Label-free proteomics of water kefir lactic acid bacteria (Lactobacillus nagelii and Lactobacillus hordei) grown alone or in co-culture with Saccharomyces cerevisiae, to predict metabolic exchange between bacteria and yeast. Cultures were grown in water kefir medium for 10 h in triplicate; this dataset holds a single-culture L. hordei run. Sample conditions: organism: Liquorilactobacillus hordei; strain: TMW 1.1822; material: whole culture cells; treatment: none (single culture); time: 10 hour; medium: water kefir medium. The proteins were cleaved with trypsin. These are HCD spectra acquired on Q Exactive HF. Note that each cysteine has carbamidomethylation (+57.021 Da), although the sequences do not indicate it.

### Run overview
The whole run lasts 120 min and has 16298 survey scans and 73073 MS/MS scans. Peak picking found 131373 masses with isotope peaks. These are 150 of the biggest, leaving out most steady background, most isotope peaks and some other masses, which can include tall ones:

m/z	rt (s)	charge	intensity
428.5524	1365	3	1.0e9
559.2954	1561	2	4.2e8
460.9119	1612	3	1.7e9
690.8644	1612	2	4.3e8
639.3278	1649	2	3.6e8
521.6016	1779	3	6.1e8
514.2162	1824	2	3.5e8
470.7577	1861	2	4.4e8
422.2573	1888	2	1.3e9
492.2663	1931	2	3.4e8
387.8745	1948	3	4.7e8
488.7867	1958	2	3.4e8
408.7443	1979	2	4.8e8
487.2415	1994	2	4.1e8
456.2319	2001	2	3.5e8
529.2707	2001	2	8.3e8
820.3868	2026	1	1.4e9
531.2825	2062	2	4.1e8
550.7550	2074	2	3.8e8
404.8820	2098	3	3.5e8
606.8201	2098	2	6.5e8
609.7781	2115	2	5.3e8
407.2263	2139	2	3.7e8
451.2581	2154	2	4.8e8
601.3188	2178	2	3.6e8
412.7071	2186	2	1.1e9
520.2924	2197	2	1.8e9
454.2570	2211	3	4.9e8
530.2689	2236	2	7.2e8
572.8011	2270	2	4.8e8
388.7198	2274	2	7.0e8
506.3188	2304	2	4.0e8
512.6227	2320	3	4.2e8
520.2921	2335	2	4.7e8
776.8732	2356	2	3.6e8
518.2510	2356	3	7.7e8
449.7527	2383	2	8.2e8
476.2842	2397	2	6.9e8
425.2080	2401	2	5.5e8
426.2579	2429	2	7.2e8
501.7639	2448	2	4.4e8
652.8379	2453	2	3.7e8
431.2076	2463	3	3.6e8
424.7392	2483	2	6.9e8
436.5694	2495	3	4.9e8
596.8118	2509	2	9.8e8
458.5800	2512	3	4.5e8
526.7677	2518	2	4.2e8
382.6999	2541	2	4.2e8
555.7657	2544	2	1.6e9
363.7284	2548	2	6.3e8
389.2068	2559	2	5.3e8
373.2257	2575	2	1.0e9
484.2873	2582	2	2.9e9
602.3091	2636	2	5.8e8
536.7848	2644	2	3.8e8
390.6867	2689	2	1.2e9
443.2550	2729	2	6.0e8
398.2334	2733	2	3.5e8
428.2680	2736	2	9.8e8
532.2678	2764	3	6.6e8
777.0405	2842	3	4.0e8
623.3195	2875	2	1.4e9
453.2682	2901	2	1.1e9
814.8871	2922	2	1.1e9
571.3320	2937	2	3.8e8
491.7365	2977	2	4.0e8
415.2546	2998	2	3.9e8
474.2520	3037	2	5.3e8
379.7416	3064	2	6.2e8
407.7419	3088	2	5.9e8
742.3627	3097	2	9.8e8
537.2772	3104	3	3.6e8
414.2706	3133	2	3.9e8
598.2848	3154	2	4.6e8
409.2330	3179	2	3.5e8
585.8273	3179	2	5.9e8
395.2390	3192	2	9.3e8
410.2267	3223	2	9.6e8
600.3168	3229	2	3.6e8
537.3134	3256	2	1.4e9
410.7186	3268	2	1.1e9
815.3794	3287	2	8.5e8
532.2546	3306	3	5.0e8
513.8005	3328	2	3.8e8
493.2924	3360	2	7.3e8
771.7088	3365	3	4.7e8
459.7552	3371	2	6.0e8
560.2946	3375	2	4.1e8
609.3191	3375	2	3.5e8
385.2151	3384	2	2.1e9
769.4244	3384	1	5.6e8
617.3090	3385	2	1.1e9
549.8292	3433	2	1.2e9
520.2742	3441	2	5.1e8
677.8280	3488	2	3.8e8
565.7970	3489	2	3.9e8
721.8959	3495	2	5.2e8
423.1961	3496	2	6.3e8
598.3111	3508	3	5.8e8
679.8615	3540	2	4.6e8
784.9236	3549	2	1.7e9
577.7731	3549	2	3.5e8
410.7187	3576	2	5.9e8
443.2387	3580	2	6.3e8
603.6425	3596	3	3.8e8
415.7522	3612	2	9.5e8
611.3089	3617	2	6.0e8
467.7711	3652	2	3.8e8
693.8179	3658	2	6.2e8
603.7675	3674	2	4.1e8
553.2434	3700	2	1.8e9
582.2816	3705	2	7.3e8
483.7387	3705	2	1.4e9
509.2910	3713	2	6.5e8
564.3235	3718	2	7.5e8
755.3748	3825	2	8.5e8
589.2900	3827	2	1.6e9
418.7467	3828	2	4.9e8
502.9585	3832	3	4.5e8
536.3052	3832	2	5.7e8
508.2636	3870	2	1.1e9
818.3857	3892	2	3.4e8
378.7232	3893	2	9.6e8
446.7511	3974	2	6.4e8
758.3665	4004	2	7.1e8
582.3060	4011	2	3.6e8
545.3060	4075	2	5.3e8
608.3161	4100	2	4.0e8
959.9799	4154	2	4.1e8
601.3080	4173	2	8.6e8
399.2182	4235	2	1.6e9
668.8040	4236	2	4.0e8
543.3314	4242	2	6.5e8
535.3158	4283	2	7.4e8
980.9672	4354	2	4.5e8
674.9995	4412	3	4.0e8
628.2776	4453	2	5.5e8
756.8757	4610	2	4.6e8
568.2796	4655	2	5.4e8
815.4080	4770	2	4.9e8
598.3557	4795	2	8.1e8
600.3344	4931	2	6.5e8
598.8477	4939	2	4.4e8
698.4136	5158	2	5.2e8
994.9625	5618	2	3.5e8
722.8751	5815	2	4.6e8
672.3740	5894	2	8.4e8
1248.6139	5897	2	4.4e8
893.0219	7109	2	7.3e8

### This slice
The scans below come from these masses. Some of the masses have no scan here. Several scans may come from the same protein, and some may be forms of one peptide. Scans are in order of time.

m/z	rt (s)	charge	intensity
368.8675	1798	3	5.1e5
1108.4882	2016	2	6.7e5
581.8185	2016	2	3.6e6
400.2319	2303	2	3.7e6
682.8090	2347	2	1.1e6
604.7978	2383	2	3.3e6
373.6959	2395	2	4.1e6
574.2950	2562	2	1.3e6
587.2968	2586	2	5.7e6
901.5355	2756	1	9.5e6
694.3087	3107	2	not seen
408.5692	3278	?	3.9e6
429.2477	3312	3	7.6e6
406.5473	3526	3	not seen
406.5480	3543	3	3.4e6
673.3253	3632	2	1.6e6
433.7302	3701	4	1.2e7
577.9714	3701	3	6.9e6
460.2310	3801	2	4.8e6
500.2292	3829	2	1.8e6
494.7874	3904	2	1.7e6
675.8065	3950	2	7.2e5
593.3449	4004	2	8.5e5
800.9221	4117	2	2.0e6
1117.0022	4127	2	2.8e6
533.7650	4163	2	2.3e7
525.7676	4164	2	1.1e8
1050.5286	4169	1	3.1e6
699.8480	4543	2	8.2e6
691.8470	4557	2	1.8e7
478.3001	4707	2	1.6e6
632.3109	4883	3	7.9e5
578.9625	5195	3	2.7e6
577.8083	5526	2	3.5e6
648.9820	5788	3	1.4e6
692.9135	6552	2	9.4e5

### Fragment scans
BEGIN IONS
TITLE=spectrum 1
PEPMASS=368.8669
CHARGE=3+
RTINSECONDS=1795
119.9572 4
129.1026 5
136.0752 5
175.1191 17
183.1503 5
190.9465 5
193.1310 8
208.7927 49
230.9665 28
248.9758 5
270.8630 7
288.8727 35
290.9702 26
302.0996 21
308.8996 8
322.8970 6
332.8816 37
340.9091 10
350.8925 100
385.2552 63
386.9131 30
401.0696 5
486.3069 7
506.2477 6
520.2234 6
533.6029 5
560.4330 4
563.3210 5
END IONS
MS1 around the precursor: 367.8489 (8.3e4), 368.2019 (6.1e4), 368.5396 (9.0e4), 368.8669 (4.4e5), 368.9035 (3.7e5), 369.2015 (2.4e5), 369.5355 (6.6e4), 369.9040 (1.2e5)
Peak identities: no ion series assigned
Shortlist: unassigned

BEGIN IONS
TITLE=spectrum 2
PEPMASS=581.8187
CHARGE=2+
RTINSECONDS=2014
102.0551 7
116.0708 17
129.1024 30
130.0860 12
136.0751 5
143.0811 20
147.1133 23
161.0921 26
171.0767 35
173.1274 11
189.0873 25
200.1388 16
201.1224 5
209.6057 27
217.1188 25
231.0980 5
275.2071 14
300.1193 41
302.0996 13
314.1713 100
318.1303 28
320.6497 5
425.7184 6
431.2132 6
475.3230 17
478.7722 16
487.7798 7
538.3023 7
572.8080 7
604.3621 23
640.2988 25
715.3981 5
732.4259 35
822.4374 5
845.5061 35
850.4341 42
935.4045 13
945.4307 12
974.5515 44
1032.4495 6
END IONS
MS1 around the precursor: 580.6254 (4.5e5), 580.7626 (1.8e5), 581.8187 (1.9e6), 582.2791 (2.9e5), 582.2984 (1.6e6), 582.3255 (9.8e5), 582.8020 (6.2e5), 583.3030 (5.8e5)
Peak identities: Imm-E = 102.0551, y1-H2O = 129.1024, y1-NH3 = 130.0860, y1 = 147.1133, a2 = 161.0921, b2-H2O = 171.0767, internal SL-CO = 173.1274, b2 = 189.0873, internal SL = 201.1224, internal TE = 231.0980, y2 = 275.2071, b3-H2O = 300.1193, b3 = 318.1303, b4 = 431.2132, y4 = 475.3230, y8-H2O^2 = 478.7722, y8^2 = 487.7798, y9^2 = 538.3023, p-H2O^2 = 572.8080, y5 = 604.3621, y6-NH3 = 715.3981, y6 = 732.4259, y7 = 845.5061, y8 = 974.5515
Shortlist:
1) STELQESLKK 0.99

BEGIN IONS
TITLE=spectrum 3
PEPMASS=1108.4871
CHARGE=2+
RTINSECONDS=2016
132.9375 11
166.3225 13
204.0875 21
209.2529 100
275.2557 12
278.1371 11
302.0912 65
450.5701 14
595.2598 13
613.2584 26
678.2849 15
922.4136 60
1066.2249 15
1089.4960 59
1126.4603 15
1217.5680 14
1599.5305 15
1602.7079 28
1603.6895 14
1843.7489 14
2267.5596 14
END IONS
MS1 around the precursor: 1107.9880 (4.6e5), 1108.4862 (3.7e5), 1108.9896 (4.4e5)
Peak identities: no ion series assigned
Shortlist: unassigned

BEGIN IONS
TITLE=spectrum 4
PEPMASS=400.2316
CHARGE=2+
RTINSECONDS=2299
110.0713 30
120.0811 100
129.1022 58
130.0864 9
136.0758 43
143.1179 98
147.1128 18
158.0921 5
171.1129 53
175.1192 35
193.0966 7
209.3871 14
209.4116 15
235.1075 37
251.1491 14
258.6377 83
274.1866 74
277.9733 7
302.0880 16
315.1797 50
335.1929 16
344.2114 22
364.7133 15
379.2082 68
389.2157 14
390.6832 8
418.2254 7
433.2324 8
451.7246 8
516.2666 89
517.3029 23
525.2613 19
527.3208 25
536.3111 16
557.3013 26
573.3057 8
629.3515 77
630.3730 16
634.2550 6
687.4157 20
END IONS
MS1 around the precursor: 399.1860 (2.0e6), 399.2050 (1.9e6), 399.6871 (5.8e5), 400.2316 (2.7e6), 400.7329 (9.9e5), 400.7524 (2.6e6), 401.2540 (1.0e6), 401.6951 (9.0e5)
Peak identities: Imm-H = 110.0713, Imm-F = 120.0811, a2 = 143.1179, y1-NH3 = 158.0921, b2 = 171.1129, y1 = 175.1192, internal LH = 251.1491, y4^2 = 258.6377, y5^2 = 315.1797, y6^2 = 364.7133, y3 = 379.2082, y4 = 516.2666, y5 = 629.3515
Shortlist:
1) AVLHGFR 0.90

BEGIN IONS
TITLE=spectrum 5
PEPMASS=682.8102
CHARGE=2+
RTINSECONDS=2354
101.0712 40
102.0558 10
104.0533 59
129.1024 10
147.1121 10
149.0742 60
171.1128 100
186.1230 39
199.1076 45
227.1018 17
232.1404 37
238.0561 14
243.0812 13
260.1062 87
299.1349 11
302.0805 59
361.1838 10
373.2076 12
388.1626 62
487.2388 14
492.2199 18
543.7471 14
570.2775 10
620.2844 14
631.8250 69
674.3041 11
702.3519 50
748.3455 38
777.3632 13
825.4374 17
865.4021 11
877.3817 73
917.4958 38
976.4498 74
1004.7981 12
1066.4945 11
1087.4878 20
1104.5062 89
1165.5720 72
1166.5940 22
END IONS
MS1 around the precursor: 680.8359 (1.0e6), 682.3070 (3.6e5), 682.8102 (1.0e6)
Peak identities: Imm-Q = 101.0712, Imm-E = 102.0558, Imm-M = 104.0533, y2 = 232.1404, b2-NH3 = 243.0812, b2 = 260.1062, y3 = 361.1838, b3 = 388.1626, b4 = 487.2388, y4 = 492.2199, y9-H2O^2 = 543.7471, y5 = 620.2844, y6 = 748.3455, y7 = 877.3817, y8 = 976.4498, y9-NH3 = 1087.4878, y9 = 1104.5062
Shortlist:
1) MQQVEQQMEGR selected as M+1 0.99

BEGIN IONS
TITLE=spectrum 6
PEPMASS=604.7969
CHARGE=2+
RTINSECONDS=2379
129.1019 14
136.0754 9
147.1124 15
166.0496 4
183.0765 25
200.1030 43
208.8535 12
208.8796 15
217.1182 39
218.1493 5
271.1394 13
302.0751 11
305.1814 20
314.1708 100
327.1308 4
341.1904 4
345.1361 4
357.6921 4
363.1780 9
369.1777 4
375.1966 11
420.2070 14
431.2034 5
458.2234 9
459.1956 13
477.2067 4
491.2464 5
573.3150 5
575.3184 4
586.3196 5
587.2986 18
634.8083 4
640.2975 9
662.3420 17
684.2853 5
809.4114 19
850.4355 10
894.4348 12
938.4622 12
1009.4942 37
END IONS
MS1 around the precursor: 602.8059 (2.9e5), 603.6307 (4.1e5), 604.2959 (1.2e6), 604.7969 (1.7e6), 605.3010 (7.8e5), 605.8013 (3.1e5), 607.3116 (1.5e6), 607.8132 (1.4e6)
Peak identities: y1-H2O = 129.1019, y1 = 147.1124, b2-NH3 = 183.0765, b2 = 200.1030, b3 = 271.1394, y3 = 375.1966, y5 = 575.3184, y6 = 662.3420, y7 = 809.4114, y8 = 938.4622, y9 = 1009.4942
Shortlist:
1) AQAEFSSINNK 0.99

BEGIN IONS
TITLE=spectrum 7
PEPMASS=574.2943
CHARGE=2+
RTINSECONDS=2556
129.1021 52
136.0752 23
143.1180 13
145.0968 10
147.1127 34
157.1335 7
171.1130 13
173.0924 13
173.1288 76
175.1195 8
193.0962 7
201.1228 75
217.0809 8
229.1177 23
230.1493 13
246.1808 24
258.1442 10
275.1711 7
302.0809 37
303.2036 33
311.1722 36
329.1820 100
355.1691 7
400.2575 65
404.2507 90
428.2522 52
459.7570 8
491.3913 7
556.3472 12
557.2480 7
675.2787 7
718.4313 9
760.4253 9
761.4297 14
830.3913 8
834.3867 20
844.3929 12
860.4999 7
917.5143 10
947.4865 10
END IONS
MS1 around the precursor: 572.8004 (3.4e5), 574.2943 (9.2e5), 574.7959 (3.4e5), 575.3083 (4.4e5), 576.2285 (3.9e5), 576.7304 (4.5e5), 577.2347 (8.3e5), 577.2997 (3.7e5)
Peak identities: no ion series assigned
Shortlist: no peptide assigned

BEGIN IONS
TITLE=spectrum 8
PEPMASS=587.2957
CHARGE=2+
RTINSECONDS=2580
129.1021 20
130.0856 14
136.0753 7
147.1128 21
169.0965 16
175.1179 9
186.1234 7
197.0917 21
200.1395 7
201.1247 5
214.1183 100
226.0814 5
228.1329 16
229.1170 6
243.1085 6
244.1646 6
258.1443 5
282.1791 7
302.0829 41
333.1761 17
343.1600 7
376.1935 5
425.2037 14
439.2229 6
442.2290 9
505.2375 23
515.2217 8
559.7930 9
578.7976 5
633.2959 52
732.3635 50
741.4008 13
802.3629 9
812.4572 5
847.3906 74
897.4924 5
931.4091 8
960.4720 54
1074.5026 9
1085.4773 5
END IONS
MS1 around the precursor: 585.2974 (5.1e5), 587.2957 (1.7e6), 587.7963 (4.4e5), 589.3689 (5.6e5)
Peak identities: y1 = 175.1179, a2 = 186.1234, b2-NH3 = 197.0917, internal NL-CO = 200.1395, internal LD-CO = 201.1247, b2 = 214.1183, internal NL = 228.1329, internal LD = 229.1170, internal NLD = 343.1600, y3 = 376.1935, b4-NH3 = 425.2037, b4 = 442.2290, y4 = 505.2375, y5 = 633.2959, y6 = 732.3635, y7 = 847.3906, y8 = 960.4720
Shortlist:
1) VNLDVQENSR 0.99

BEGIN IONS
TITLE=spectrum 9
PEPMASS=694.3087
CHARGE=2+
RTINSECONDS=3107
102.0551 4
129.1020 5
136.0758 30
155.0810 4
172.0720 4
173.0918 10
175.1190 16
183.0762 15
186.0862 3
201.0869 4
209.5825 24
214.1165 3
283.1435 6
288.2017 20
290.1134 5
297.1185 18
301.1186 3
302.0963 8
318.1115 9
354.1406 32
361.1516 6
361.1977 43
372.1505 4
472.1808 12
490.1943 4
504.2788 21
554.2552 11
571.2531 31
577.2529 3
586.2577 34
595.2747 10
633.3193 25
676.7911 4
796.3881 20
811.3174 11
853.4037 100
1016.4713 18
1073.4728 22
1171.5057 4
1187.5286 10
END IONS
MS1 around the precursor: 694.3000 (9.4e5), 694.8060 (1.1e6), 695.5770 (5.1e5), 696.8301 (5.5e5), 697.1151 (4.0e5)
Peak identities: a1 = 102.0551, Imm-Y = 136.0758, internal NG = 172.0720, a2 = 173.0918, y1 = 175.1190, b2-H2O = 183.0762, internal AN = 186.0862, b2 = 201.0869, y2 = 288.2017, b3-H2O = 297.1185, b4-H2O = 354.1406, b4 = 372.1505, y4 = 504.2788, y5 = 633.3193, y6 = 796.3881, y7 = 853.4037, y8 = 1016.4713, y10 = 1187.5286
Shortlist:
1) EANGYGYESEIR 0.99

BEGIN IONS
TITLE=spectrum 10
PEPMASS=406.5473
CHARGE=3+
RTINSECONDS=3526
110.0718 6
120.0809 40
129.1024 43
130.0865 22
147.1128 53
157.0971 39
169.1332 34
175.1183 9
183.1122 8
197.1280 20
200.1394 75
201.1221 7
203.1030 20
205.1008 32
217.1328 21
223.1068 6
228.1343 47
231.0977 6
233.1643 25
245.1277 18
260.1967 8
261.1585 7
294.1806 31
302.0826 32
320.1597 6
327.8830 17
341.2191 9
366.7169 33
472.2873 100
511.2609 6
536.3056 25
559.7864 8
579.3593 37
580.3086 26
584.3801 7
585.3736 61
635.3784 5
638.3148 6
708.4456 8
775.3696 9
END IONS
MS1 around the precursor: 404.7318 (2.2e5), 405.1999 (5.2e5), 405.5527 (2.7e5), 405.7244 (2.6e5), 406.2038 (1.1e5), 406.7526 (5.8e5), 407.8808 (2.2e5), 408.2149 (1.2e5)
Peak identities: Imm-H = 110.0718, Imm-F = 120.0809, y1-H2O = 129.1024, y1-NH3 = 130.0865, y1 = 147.1128, a2 = 169.1332, b2 = 197.1280, y8^2 = 511.2609, y9^2 = 559.7864, y5 = 638.3148, y6 = 775.3696
Shortlist:
1) VPFVHSFEQK 0.98

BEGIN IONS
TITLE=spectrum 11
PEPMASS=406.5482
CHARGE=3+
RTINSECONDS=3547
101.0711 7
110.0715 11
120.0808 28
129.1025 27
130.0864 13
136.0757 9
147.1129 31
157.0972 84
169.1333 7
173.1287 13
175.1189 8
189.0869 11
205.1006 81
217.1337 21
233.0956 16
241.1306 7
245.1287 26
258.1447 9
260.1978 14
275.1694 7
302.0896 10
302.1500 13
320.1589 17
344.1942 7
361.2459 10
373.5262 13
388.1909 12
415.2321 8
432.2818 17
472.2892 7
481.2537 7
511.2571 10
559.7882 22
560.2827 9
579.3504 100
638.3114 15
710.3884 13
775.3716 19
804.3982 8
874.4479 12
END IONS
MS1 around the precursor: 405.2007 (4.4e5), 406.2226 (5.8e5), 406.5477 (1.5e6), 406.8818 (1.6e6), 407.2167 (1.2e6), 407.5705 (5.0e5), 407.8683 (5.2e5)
The same precursor as scan 10 and at about the same time. Recurring here: scan 10's y1, y5, y6, y8^2 and y9^2.
Peak identities: Imm-Q = 101.0711, Imm-H = 110.0715, Imm-F = 120.0808, y1-H2O = 129.1025, y1-NH3 = 130.0864, y1 = 147.1129, a2 = 169.1333, y2-NH3 = 258.1447, y2 = 275.1694, b3 = 344.1942, y9^3 = 373.5262, y6^2 = 388.1909, internal PFVH = 481.2537, y8^2 = 511.2571, y9^2 = 559.7882, y5 = 638.3114, y6 = 775.3716, y7 = 874.4479
Shortlist:
1) VPFVHSFEQK 0.99

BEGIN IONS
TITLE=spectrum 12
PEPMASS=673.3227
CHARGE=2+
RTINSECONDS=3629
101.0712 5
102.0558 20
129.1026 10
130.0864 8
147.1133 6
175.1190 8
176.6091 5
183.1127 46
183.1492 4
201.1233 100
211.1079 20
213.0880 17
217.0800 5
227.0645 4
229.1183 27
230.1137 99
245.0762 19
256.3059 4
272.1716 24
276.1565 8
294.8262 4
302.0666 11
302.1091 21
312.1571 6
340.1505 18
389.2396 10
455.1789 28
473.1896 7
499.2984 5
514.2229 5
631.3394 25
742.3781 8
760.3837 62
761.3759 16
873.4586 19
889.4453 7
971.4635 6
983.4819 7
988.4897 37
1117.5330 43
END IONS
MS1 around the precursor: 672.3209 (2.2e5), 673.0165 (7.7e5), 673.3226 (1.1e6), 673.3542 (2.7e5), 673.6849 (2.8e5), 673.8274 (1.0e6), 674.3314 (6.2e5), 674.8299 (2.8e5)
Peak identities: Imm-Q = 101.0712, a1 = 102.0558, y1-H2O = 129.1026, y1-NH3 = 130.0864, y1 = 147.1133, a2 = 201.1233, b2-H2O = 211.1079, internal ED-CO = 217.0800, internal ED-H2O = 227.0645, b2 = 229.1183, internal ED = 245.0762, y2 = 276.1565, b3-H2O = 340.1505, y3 = 389.2396, b4-H2O = 455.1789, b4 = 473.1896, y5 = 631.3394, y6-H2O = 742.3781, y6 = 760.3837, y7 = 873.4586, y8-NH3 = 971.4635, y8 = 988.4897, y9 = 1117.5330
Shortlist:
1) EVEDIENQLEK 0.90

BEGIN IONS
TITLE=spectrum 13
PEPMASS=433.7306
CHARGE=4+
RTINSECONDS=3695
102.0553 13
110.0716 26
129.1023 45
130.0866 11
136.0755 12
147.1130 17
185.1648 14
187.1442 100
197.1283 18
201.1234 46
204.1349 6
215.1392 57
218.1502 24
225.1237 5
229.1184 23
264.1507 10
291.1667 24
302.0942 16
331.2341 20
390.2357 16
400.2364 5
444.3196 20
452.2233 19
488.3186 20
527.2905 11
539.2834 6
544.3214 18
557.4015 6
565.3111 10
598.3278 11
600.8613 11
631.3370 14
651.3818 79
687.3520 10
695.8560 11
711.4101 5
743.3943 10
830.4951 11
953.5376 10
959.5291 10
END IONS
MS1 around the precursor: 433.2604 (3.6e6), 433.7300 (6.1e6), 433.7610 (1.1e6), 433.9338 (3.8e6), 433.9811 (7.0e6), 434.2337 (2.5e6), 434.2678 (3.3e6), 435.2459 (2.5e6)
Peak identities: Imm-E = 102.0553, Imm-H = 110.0716, y1-H2O = 129.1023, y1-NH3 = 130.0866, y1 = 147.1130, a2 = 201.1234, y2 = 204.1349, b2 = 229.1184, y5^2 = 264.1507, y3 = 291.1667, y4 = 390.2357, y5 = 527.2905, y11-H2O^2 = 565.3111, y6 = 598.3278, y12^2 = 631.3370, y13-NH3^2 = 687.3520, y13^2 = 695.8560, y7 = 711.4101, y14-H2O^2 = 743.3943, y9 = 953.5376
Shortlist:
1) VELENGHEILAHVSGK 0.99

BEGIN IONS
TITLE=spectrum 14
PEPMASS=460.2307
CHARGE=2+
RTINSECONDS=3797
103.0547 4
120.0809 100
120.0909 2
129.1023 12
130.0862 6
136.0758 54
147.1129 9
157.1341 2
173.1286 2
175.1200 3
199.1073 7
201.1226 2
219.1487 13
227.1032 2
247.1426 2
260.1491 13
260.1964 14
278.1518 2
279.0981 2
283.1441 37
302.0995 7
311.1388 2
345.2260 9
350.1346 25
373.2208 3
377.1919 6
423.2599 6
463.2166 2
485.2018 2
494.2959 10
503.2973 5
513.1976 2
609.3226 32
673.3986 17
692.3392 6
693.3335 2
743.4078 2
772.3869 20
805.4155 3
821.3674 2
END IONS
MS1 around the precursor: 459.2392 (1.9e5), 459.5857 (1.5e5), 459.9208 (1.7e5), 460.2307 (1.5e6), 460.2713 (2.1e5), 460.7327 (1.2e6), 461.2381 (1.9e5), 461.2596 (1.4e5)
Peak identities: Imm-F = 120.0809, y1-H2O = 129.1023, y1-NH3 = 130.0862, Imm-Y = 136.0758, y1 = 147.1129, y2 = 260.1964, internal YD = 279.0981, a2 = 283.1441, b2 = 311.1388, internal YDA = 350.1346, y3 = 423.2599, internal DAYL = 463.2166, y4 = 494.2959, internal YDAY = 513.1976, y5 = 609.3226, y6 = 772.3869
Shortlist:
1) FYDAYLK 0.99

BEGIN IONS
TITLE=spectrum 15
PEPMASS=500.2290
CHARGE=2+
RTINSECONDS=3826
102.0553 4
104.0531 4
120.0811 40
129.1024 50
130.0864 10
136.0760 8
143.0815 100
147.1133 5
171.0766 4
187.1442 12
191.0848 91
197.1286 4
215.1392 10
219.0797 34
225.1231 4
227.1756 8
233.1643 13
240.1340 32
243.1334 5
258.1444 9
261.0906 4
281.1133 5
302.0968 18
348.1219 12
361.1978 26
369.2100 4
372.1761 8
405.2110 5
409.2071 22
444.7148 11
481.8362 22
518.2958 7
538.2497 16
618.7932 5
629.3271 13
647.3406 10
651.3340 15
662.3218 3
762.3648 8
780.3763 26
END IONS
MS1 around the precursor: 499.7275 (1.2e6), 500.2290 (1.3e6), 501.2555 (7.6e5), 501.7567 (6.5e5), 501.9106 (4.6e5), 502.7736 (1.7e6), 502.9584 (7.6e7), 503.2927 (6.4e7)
Peak identities: Imm-E = 102.0553, Imm-M = 104.0531, Imm-F = 120.0811, a2 = 191.0848, b2 = 219.0797, y2 = 281.1133, b3 = 348.1219, internal ELE = 372.1761, internal EKF = 405.2110, y3 = 409.2071, internal LEKF = 518.2958, y4 = 538.2497, y5 = 651.3340, y6-H2O = 762.3648, y6 = 780.3763
Shortlist:
1) SMELEKFD selected as M+1 0.99

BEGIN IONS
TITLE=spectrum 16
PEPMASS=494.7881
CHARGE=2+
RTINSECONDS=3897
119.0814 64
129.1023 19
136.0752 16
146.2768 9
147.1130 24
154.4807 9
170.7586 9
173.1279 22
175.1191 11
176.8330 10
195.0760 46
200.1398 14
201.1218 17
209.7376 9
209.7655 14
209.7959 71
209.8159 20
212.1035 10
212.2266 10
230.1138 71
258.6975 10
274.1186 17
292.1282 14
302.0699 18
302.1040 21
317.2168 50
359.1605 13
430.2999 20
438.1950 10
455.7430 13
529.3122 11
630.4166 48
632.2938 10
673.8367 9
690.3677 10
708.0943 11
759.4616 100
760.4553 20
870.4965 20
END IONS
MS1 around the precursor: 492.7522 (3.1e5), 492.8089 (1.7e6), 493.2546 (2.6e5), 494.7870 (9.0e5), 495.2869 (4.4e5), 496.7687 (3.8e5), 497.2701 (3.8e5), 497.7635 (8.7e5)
Peak identities: y1-H2O = 129.1023, y1 = 147.1130, b2-H2O = 212.1035, b2 = 230.1138, y3 = 317.2168, b3 = 359.1605, y4 = 430.2999, y6 = 630.4166, y7 = 759.4616, y8-NH3 = 870.4965
Shortlist:
1) TQESILGIK 0.99

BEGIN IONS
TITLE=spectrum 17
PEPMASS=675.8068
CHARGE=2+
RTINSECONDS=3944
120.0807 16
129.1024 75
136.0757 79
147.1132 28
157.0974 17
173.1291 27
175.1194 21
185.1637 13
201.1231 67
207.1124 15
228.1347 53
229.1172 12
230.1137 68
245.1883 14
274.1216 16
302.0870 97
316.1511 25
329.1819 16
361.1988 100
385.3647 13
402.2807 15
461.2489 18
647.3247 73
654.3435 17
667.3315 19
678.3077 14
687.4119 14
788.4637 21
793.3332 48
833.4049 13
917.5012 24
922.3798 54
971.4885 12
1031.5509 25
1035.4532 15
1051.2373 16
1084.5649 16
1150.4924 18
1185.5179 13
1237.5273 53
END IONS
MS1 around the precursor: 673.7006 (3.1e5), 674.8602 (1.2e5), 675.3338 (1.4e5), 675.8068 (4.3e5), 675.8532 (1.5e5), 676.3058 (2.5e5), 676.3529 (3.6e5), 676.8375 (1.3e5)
Peak identities: y1-H2O = 129.1024, y1 = 147.1132, a2 = 173.1291, b2 = 201.1231, b3 = 316.1511, y5 = 678.3077, y6 = 793.3332, y7 = 922.3798, y8 = 1035.4532, y9 = 1150.4924, y10 = 1237.5273
Shortlist:
1) ISDLEDSWEEK 0.99

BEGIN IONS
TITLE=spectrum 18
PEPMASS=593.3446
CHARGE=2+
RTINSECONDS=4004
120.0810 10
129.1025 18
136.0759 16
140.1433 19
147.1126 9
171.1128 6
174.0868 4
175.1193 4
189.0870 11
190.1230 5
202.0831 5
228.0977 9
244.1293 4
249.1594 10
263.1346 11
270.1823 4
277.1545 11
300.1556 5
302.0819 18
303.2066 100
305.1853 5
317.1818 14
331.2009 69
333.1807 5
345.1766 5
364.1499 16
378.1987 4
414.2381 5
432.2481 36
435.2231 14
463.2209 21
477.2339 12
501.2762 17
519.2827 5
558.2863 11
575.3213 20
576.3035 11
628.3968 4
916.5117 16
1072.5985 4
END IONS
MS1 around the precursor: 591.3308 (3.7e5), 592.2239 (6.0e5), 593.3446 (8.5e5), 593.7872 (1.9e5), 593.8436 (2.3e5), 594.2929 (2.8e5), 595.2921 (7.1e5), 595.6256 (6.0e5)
Peak identities: y1-H2O = 129.1025, y1 = 147.1126, b2 = 171.1128, b3 = 270.1823, b6 = 558.2863, y6 = 628.3968, y9 = 916.5117, y11 = 1072.5985
Shortlist:
1) IGVSSNPVTALK 0.90

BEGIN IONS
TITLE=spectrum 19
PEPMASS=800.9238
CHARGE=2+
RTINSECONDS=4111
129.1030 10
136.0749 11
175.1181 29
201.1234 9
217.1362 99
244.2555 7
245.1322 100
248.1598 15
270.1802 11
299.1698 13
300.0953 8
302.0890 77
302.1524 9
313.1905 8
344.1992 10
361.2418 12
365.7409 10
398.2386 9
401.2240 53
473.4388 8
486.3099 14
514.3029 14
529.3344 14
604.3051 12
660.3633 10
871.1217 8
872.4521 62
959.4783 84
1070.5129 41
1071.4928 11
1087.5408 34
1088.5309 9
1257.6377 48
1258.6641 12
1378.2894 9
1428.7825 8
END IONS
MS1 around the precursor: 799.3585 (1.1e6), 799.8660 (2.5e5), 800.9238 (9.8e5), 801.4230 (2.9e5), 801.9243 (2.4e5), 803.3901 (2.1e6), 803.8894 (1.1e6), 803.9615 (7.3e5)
Peak identities: y1-H2O = 129.1030, a2 = 217.1362, b2 = 245.1322, y2 = 248.1598, internal IVG = 270.1802, internal GLQ = 299.1698, b3 = 344.1992, y3 = 361.2418, internal VGLQ = 398.2386, b4 = 401.2240, a5 = 486.3099, b5 = 514.3029, y6 = 660.3633, y8 = 872.4521, y9 = 959.4783, y10-NH3 = 1070.5129, y10 = 1087.5408, y12 = 1257.6377
Shortlist:
1) MIVGLQSPDNGQITK 0.99

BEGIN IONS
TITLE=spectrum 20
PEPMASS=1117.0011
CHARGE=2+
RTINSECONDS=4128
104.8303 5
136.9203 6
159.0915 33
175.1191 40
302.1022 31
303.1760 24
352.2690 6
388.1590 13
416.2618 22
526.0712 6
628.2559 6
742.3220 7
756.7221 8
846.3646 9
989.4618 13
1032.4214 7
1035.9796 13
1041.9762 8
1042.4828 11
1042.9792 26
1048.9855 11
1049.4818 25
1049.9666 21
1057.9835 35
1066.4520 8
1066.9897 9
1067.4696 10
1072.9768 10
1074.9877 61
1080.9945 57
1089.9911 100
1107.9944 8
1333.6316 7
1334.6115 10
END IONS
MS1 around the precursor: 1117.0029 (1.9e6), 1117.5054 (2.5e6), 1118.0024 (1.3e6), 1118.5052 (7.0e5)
Peak identities: no ion series assigned
Shortlist: no confident match

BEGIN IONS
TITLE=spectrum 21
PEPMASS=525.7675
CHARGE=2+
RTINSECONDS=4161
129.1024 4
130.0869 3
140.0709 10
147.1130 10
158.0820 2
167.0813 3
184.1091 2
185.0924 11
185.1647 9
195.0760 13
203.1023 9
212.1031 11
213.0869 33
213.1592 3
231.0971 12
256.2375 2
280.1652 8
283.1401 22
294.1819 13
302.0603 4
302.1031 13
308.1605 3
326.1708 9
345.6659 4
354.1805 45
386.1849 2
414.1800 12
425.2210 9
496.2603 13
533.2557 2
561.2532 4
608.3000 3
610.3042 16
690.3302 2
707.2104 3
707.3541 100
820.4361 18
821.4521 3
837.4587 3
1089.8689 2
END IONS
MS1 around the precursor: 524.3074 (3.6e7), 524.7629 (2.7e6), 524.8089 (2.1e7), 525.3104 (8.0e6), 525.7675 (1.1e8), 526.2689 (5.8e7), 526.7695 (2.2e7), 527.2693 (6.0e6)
Peak identities: y1-H2O = 129.1024, y1-NH3 = 130.0869, y1 = 147.1130, internal PN-CO = 184.1091, a2 = 203.1023, internal PN = 212.1031, b2-H2O = 213.0869, b2 = 231.0971, internal PNA = 283.1401, y2 = 294.1819, b3-H2O = 326.1708, y6-NH3^2 = 345.6659, y6^2 = 354.1805, internal PNAM = 414.1800, y3 = 425.2210, y4 = 496.2603, b6-H2O = 608.3000, y5 = 610.3042, y6-NH3 = 690.3302, y6 = 707.3541, y7 = 820.4361
Shortlist:
1) ETLPNAMFK 0.99

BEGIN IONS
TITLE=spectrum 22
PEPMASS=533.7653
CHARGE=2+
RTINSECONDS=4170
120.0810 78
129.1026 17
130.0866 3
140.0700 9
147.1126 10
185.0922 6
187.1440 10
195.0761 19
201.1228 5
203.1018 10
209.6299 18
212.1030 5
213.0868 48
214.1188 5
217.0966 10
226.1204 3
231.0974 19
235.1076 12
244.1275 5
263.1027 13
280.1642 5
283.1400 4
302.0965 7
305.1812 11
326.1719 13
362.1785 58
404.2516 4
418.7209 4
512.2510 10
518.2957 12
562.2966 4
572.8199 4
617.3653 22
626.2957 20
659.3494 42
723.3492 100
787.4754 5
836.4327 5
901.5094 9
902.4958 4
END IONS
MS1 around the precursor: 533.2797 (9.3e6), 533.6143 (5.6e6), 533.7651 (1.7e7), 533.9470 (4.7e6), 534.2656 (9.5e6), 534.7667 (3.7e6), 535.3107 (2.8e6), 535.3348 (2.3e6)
Relative to scan 21, this peptide measures about 16.00 Da heavier. The peaks in common include that scan's b2 and y1. Moved by the same mass, divided by the ion's charge: scan 21's y4 to 512.2510, y5 to 626.2957, y6 to 723.3492, y6^2 to 362.1785, y7 to 836.4327.
Peak identities: Imm-F = 120.0810, y1-H2O = 129.1026, y1-NH3 = 130.0866, y1 = 147.1126, a2 = 203.1018, internal PN = 212.1030, b2-H2O = 213.0868, b2 = 231.0974, internal PNA = 283.1400, b3-H2O = 326.1719, y6^2 = 362.1785, y7^2 = 418.7209, y4 = 512.2510, y5-CH4SO = 562.2966, y5 = 626.2957, y6-CH4SO = 659.3494, y6 = 723.3492, y7 = 836.4327
Shortlist:
1) ETLPNAM(+15.99)FK 0.99

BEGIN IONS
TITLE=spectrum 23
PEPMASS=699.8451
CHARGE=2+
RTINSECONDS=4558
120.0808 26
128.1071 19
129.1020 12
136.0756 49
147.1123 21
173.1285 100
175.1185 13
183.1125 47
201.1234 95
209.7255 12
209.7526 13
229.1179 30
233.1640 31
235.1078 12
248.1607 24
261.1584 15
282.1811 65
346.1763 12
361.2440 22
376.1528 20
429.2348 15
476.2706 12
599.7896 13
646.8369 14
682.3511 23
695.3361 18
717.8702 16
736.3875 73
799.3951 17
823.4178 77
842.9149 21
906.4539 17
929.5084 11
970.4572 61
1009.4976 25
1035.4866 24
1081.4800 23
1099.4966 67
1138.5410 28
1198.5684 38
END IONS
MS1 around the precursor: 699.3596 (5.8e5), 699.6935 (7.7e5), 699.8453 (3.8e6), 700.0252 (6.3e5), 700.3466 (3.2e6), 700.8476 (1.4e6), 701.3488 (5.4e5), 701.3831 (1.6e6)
Peak identities: y1-H2O = 129.1020, Imm-Y = 136.0756, y1 = 147.1123, a2 = 173.1285, b2-H2O = 183.1125, b2 = 201.1234, internal VE = 229.1179, y2 = 248.1607, b3-H2O = 282.1811, y3 = 361.2440, internal VEM(+15.99) = 376.1528, b4 = 429.2348, y4 = 476.2706, y10^2 = 599.7896, y6 = 736.3875, y7 = 823.4178, y8-CH4SO = 906.4539, y8 = 970.4572, y9-H2O = 1081.4800, y9 = 1099.4966, y10 = 1198.5684
Shortlist:
1) VTVEM(+15.99)SPYDLTK 0.99

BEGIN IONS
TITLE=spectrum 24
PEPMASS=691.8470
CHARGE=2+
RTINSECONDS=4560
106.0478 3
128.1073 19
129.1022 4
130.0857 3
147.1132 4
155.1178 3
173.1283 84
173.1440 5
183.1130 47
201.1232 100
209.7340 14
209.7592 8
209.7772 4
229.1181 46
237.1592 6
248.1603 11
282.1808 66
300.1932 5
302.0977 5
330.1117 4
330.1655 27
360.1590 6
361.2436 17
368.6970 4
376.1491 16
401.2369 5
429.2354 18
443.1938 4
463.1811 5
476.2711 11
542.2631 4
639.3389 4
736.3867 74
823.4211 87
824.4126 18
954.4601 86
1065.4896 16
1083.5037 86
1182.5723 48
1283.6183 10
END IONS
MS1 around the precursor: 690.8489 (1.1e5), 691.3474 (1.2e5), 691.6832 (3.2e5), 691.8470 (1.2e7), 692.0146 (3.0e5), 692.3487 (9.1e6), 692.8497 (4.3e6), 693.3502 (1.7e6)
Relative to scan 23, this peptide measures about 16.00 Da lighter. The peaks in common include that scan's b2, b4, y1, y2, y3, y4, y6 and y7. Moved by the same mass: that scan's y8 to 954.4601, y9 to 1083.5037, y10 to 1182.5723.
Peak identities: y1-H2O = 129.1022, y1-NH3 = 130.0857, y1 = 147.1132, a2 = 173.1283, b2-H2O = 183.1130, b2 = 201.1232, internal VE = 229.1181, y2 = 248.1603, b3-H2O = 282.1808, b3 = 300.1932, internal TVE = 330.1655, internal VEM = 360.1590, y3 = 361.2436, y6^2 = 368.6970, internal PYD = 376.1491, a4 = 401.2369, b4 = 429.2354, internal SPYD = 463.1811, y4 = 476.2711, y5 = 639.3389, y6 = 736.3867, y7 = 823.4211, y8 = 954.4601, y9-H2O = 1065.4896, y9 = 1083.5037, y10 = 1182.5723, y11 = 1283.6183
Shortlist:
1) VTVEMSPYDLTK 0.99

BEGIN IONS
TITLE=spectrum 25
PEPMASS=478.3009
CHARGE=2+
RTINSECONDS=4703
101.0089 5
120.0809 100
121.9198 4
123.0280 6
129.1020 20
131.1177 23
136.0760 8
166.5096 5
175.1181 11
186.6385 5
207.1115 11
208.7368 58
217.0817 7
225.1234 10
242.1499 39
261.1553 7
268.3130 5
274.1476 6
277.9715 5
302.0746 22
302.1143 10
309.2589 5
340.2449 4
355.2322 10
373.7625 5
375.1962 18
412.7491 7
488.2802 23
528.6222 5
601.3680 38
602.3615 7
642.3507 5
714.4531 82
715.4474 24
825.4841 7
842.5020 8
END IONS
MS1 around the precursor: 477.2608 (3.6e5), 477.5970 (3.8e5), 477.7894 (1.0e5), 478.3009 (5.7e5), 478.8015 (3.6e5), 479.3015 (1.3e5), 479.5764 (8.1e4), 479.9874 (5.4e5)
Peak identities: y1 = 175.1181, b2-NH3 = 225.1234, b2 = 242.1499, b3 = 355.2322, y3 = 375.1962, y7-H2O^2 = 412.7491, y4 = 488.2802, y5 = 601.3680, y6 = 714.4531, y7-NH3 = 825.4841, y7 = 842.5020
Shortlist:
1) IQLLLAER 0.99

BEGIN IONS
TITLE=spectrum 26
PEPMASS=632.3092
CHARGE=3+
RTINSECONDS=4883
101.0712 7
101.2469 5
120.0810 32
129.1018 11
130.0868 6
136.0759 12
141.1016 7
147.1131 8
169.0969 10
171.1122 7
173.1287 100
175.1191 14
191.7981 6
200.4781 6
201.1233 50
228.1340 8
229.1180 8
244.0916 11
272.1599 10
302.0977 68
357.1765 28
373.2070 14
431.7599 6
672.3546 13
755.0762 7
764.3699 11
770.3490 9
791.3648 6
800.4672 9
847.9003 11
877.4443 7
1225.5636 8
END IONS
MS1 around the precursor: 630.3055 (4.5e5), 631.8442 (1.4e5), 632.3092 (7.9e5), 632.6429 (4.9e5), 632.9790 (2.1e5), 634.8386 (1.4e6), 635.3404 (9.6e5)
Peak identities: y1-H2O = 129.1018, y1-NH3 = 130.0868, y1 = 147.1131, a2 = 173.1287, b2 = 201.1233, internal LN = 228.1340, y4-NH3^2 = 229.1180, internal NE = 244.0916, internal LNE = 357.1765, y3 = 373.2070, y6 = 672.3546, y13^2 = 791.3648, y14^2 = 847.9003, y10 = 1225.5636
Shortlist:
1) TVLNELWDDHPTTPEK 0.90

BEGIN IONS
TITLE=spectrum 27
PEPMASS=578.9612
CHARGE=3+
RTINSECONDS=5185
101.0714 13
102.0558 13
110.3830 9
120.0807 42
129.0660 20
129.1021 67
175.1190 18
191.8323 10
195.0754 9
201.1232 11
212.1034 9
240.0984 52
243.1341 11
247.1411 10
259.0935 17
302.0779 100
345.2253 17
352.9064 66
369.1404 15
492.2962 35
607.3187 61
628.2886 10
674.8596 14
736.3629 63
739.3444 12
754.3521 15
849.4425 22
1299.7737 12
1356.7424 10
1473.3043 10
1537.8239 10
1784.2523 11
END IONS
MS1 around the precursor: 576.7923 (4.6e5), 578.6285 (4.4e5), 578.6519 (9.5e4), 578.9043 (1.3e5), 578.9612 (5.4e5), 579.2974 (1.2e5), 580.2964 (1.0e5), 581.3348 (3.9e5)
Peak identities: a1 = 101.0714, Imm-E = 102.0558, Imm-F = 120.0807, y1 = 175.1190, b2-NH3 = 240.0984, internal EI = 243.1341, internal EE = 259.0935, y3 = 345.2253, b3-NH3 = 369.1404, y4 = 492.2962, y5 = 607.3187, b5 = 628.2886, y11^2 = 674.8596, y6 = 736.3629, y7 = 849.4425
Shortlist:
1) QQEEIEKLEDFVAR selected as M+1 0.99

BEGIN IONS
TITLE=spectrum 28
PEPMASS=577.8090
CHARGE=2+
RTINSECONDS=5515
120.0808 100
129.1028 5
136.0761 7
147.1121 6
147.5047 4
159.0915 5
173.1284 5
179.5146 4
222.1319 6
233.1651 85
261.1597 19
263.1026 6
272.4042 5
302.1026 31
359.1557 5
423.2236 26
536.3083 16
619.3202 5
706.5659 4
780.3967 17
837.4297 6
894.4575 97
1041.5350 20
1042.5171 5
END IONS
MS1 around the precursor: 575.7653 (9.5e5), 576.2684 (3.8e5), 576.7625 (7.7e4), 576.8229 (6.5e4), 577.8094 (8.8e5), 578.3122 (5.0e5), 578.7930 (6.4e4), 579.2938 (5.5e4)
Peak identities: Imm-F = 120.0808, y1-H2O = 129.1028, y1 = 147.1121, a2 = 233.1651, b2 = 261.1597, internal GSDV = 359.1557, y3 = 423.2236, y4 = 536.3083, b6 = 619.3202, y7 = 837.4297, y8 = 894.4575, y9 = 1041.5350
Shortlist:
1) LFGSDVLFEK 0.99

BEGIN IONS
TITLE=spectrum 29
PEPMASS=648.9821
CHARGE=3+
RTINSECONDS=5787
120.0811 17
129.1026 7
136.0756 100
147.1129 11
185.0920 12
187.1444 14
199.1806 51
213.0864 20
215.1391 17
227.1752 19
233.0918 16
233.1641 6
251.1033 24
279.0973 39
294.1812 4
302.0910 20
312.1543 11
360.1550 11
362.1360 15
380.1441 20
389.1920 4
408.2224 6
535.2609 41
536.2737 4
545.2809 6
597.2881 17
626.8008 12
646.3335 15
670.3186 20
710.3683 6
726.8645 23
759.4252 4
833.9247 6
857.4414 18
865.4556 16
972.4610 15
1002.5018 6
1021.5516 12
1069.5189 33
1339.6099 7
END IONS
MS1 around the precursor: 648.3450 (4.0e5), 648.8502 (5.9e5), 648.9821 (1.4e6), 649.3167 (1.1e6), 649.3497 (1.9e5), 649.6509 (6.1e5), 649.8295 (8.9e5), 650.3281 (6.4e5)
Peak identities: Imm-F = 120.0811, y1-H2O = 129.1026, Imm-Y = 136.0756, y1 = 147.1129, internal TL-CO = 187.1444, internal LL-CO = 199.1806, internal TL = 215.1391, internal LL = 227.1752, a2 = 251.1033, b2 = 279.0973, y2 = 294.1812, b3-H2O = 362.1360, b3 = 380.1441, y3 = 408.2224, y4 = 545.2809, y10^2 = 626.8008, y5 = 646.3335, y11^2 = 670.3186, y12^2 = 726.8645, y6 = 759.4252, y14^2 = 833.9247, y8 = 1002.5018, y11 = 1339.6099
Shortlist:
1) YDTLLSSYDQLTHNFK 0.99

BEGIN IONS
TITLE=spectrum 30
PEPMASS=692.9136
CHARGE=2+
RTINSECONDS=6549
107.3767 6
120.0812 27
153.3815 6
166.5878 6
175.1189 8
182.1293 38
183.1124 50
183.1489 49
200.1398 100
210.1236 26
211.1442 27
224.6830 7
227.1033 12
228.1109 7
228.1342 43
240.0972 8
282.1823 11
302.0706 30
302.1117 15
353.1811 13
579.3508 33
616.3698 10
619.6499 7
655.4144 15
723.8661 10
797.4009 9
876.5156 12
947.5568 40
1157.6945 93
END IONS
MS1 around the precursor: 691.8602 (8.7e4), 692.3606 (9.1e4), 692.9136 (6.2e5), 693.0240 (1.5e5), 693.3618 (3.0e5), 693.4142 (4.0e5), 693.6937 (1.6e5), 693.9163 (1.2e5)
Peak identities: Imm-F = 120.0812, internal PI-CO = 183.1489, a2 = 200.1398, b2-H2O = 210.1236, internal PI = 211.1442, b2 = 228.1342, internal PIA = 282.1823, y10^2 = 579.3508, y5 = 616.3698, internal PIAFIL = 655.4144, y7 = 876.5156, y8 = 947.5568, y10 = 1157.6945
Shortlist:
1) QVPIAFILINEK 0.75
2) something else 0.25

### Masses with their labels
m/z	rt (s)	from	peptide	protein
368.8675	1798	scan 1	unlabelled	-
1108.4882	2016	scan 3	unlabelled	-
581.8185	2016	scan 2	STELQESLKK	Multidrug ABC transporter ATP-binding protein (A0A3Q8C8W1)
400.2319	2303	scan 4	AVLHGFR	Multidrug ABC transporter ATP-binding protein (A0A3Q8C8W1)
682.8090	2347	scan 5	MQQVEQQMEGR selected as M+1	Multidrug ABC transporter permease/ATP-binding protein (A0A3Q8CXY5)
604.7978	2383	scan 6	AQAEFSSINNK	Multidrug ABC transporter permease/ATP-binding protein (A0A3Q8CXY5)
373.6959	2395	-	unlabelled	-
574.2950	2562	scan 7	unlabelled	-
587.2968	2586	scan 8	VNLDVQENSR	Multidrug ABC transporter ATP-binding protein (A0A3Q8C8W1)
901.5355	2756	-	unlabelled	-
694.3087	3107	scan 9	EANGYGYESEIR	Multidrug ABC transporter ATP-binding protein (A0A3Q8C8W1)
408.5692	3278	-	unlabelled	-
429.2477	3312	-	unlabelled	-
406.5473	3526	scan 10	VPFVHSFEQK	Transcriptional regulator (A0A3Q8C9U1)
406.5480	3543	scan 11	VPFVHSFEQK	Transcriptional regulator (A0A3Q8C9U1)
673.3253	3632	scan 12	EVEDIENQLEK	Multidrug ABC transporter ATP-binding protein (A0A3Q8C8W1)
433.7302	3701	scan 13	VELENGHEILAHVSGK	infA
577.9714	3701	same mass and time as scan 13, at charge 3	VELENGHEILAHVSGK	infA
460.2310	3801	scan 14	FYDAYLK	Transcriptional regulator (A0A3Q8C9U1)
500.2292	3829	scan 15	SMELEKFD selected as M+1	Multidrug ABC transporter ATP-binding protein (A0A3Q8C8W1)
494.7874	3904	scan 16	TQESILGIK	Multidrug ABC transporter permease/ATP-binding protein (A0A3Q8CXY5)
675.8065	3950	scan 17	ISDLEDSWEEK	Multidrug ABC transporter ATP-binding protein (A0A3Q8C8W1)
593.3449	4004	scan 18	IGVSSNPVTALK	Transcriptional regulator (A0A3Q8C9U1)
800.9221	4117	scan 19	MIVGLQSPDNGQITK	Multidrug ABC transporter ATP-binding protein (A0A3Q8C8W1)
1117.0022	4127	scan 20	unlabelled	-
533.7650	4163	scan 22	ETLPNAM(+15.99)FK	infA
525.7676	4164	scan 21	ETLPNAMFK	infA
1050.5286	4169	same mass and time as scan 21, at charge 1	ETLPNAMFK	infA
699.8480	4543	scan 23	VTVEM(+15.99)SPYDLTK	infA
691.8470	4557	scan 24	VTVEMSPYDLTK	infA
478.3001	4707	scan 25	IQLLLAER	Multidrug ABC transporter permease/ATP-binding protein (A0A3Q8CXY5)
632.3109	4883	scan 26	TVLNELWDDHPTTPEK	Multidrug ABC transporter ATP-binding protein (A0A3Q8C8W1)
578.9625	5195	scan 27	QQEEIEKLEDFVAR selected as M+1	Multidrug ABC transporter ATP-binding protein (A0A3Q8C8W1)
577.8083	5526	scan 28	LFGSDVLFEK	Multidrug ABC transporter ATP-binding protein (A0A3Q8C8W1)
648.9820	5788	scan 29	YDTLLSSYDQLTHNFK	Multidrug ABC transporter ATP-binding protein (A0A3Q8C8W1)
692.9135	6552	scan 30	QVPIAFILINEK (uncertain)	Transcriptional regulator (A0A3Q8C9U1), if the peptide is right

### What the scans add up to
- Scans 2, 4, 8, 9, 12, 15, 17, 19, 26, 27, 28 and 29: 12 peptides of Multidrug ABC transporter ATP-binding protein (BSQ49_02970, A0A3Q8C8W1, Liquorilactobacillus hordei). These scans cover residues 12-31, 48-62, 121-155, 270-283, 411-426, 580-590, 614-623 and 628-646 of its 646 residues.
- Scans 5, 6, 16 and 25: 4 peptides of Multidrug ABC transporter permease/ATP-binding protein (BSQ49_08980, A0A3Q8CXY5, Liquorilactobacillus hordei). These scans cover residues 189-208, 311-318 and 571-581 of its 582 residues.
- Scans 10, 11, 14 and 18: 3 peptides of Transcriptional regulator (BSQ49_07385, A0A3Q8C9U1, Liquorilactobacillus hordei). These scans cover residues 106-117, 259-268 and 291-297 of its 318 residues. Scan 30 may belong here too.
- Scans 13, 21, 22, 23 and 24: 3 peptides of Translation initiation factor IF-1 (infA, A0A3Q8CXZ3, Liquorilactobacillus hordei). These scans cover residues 15-39 and 53-64 of its 72 residues.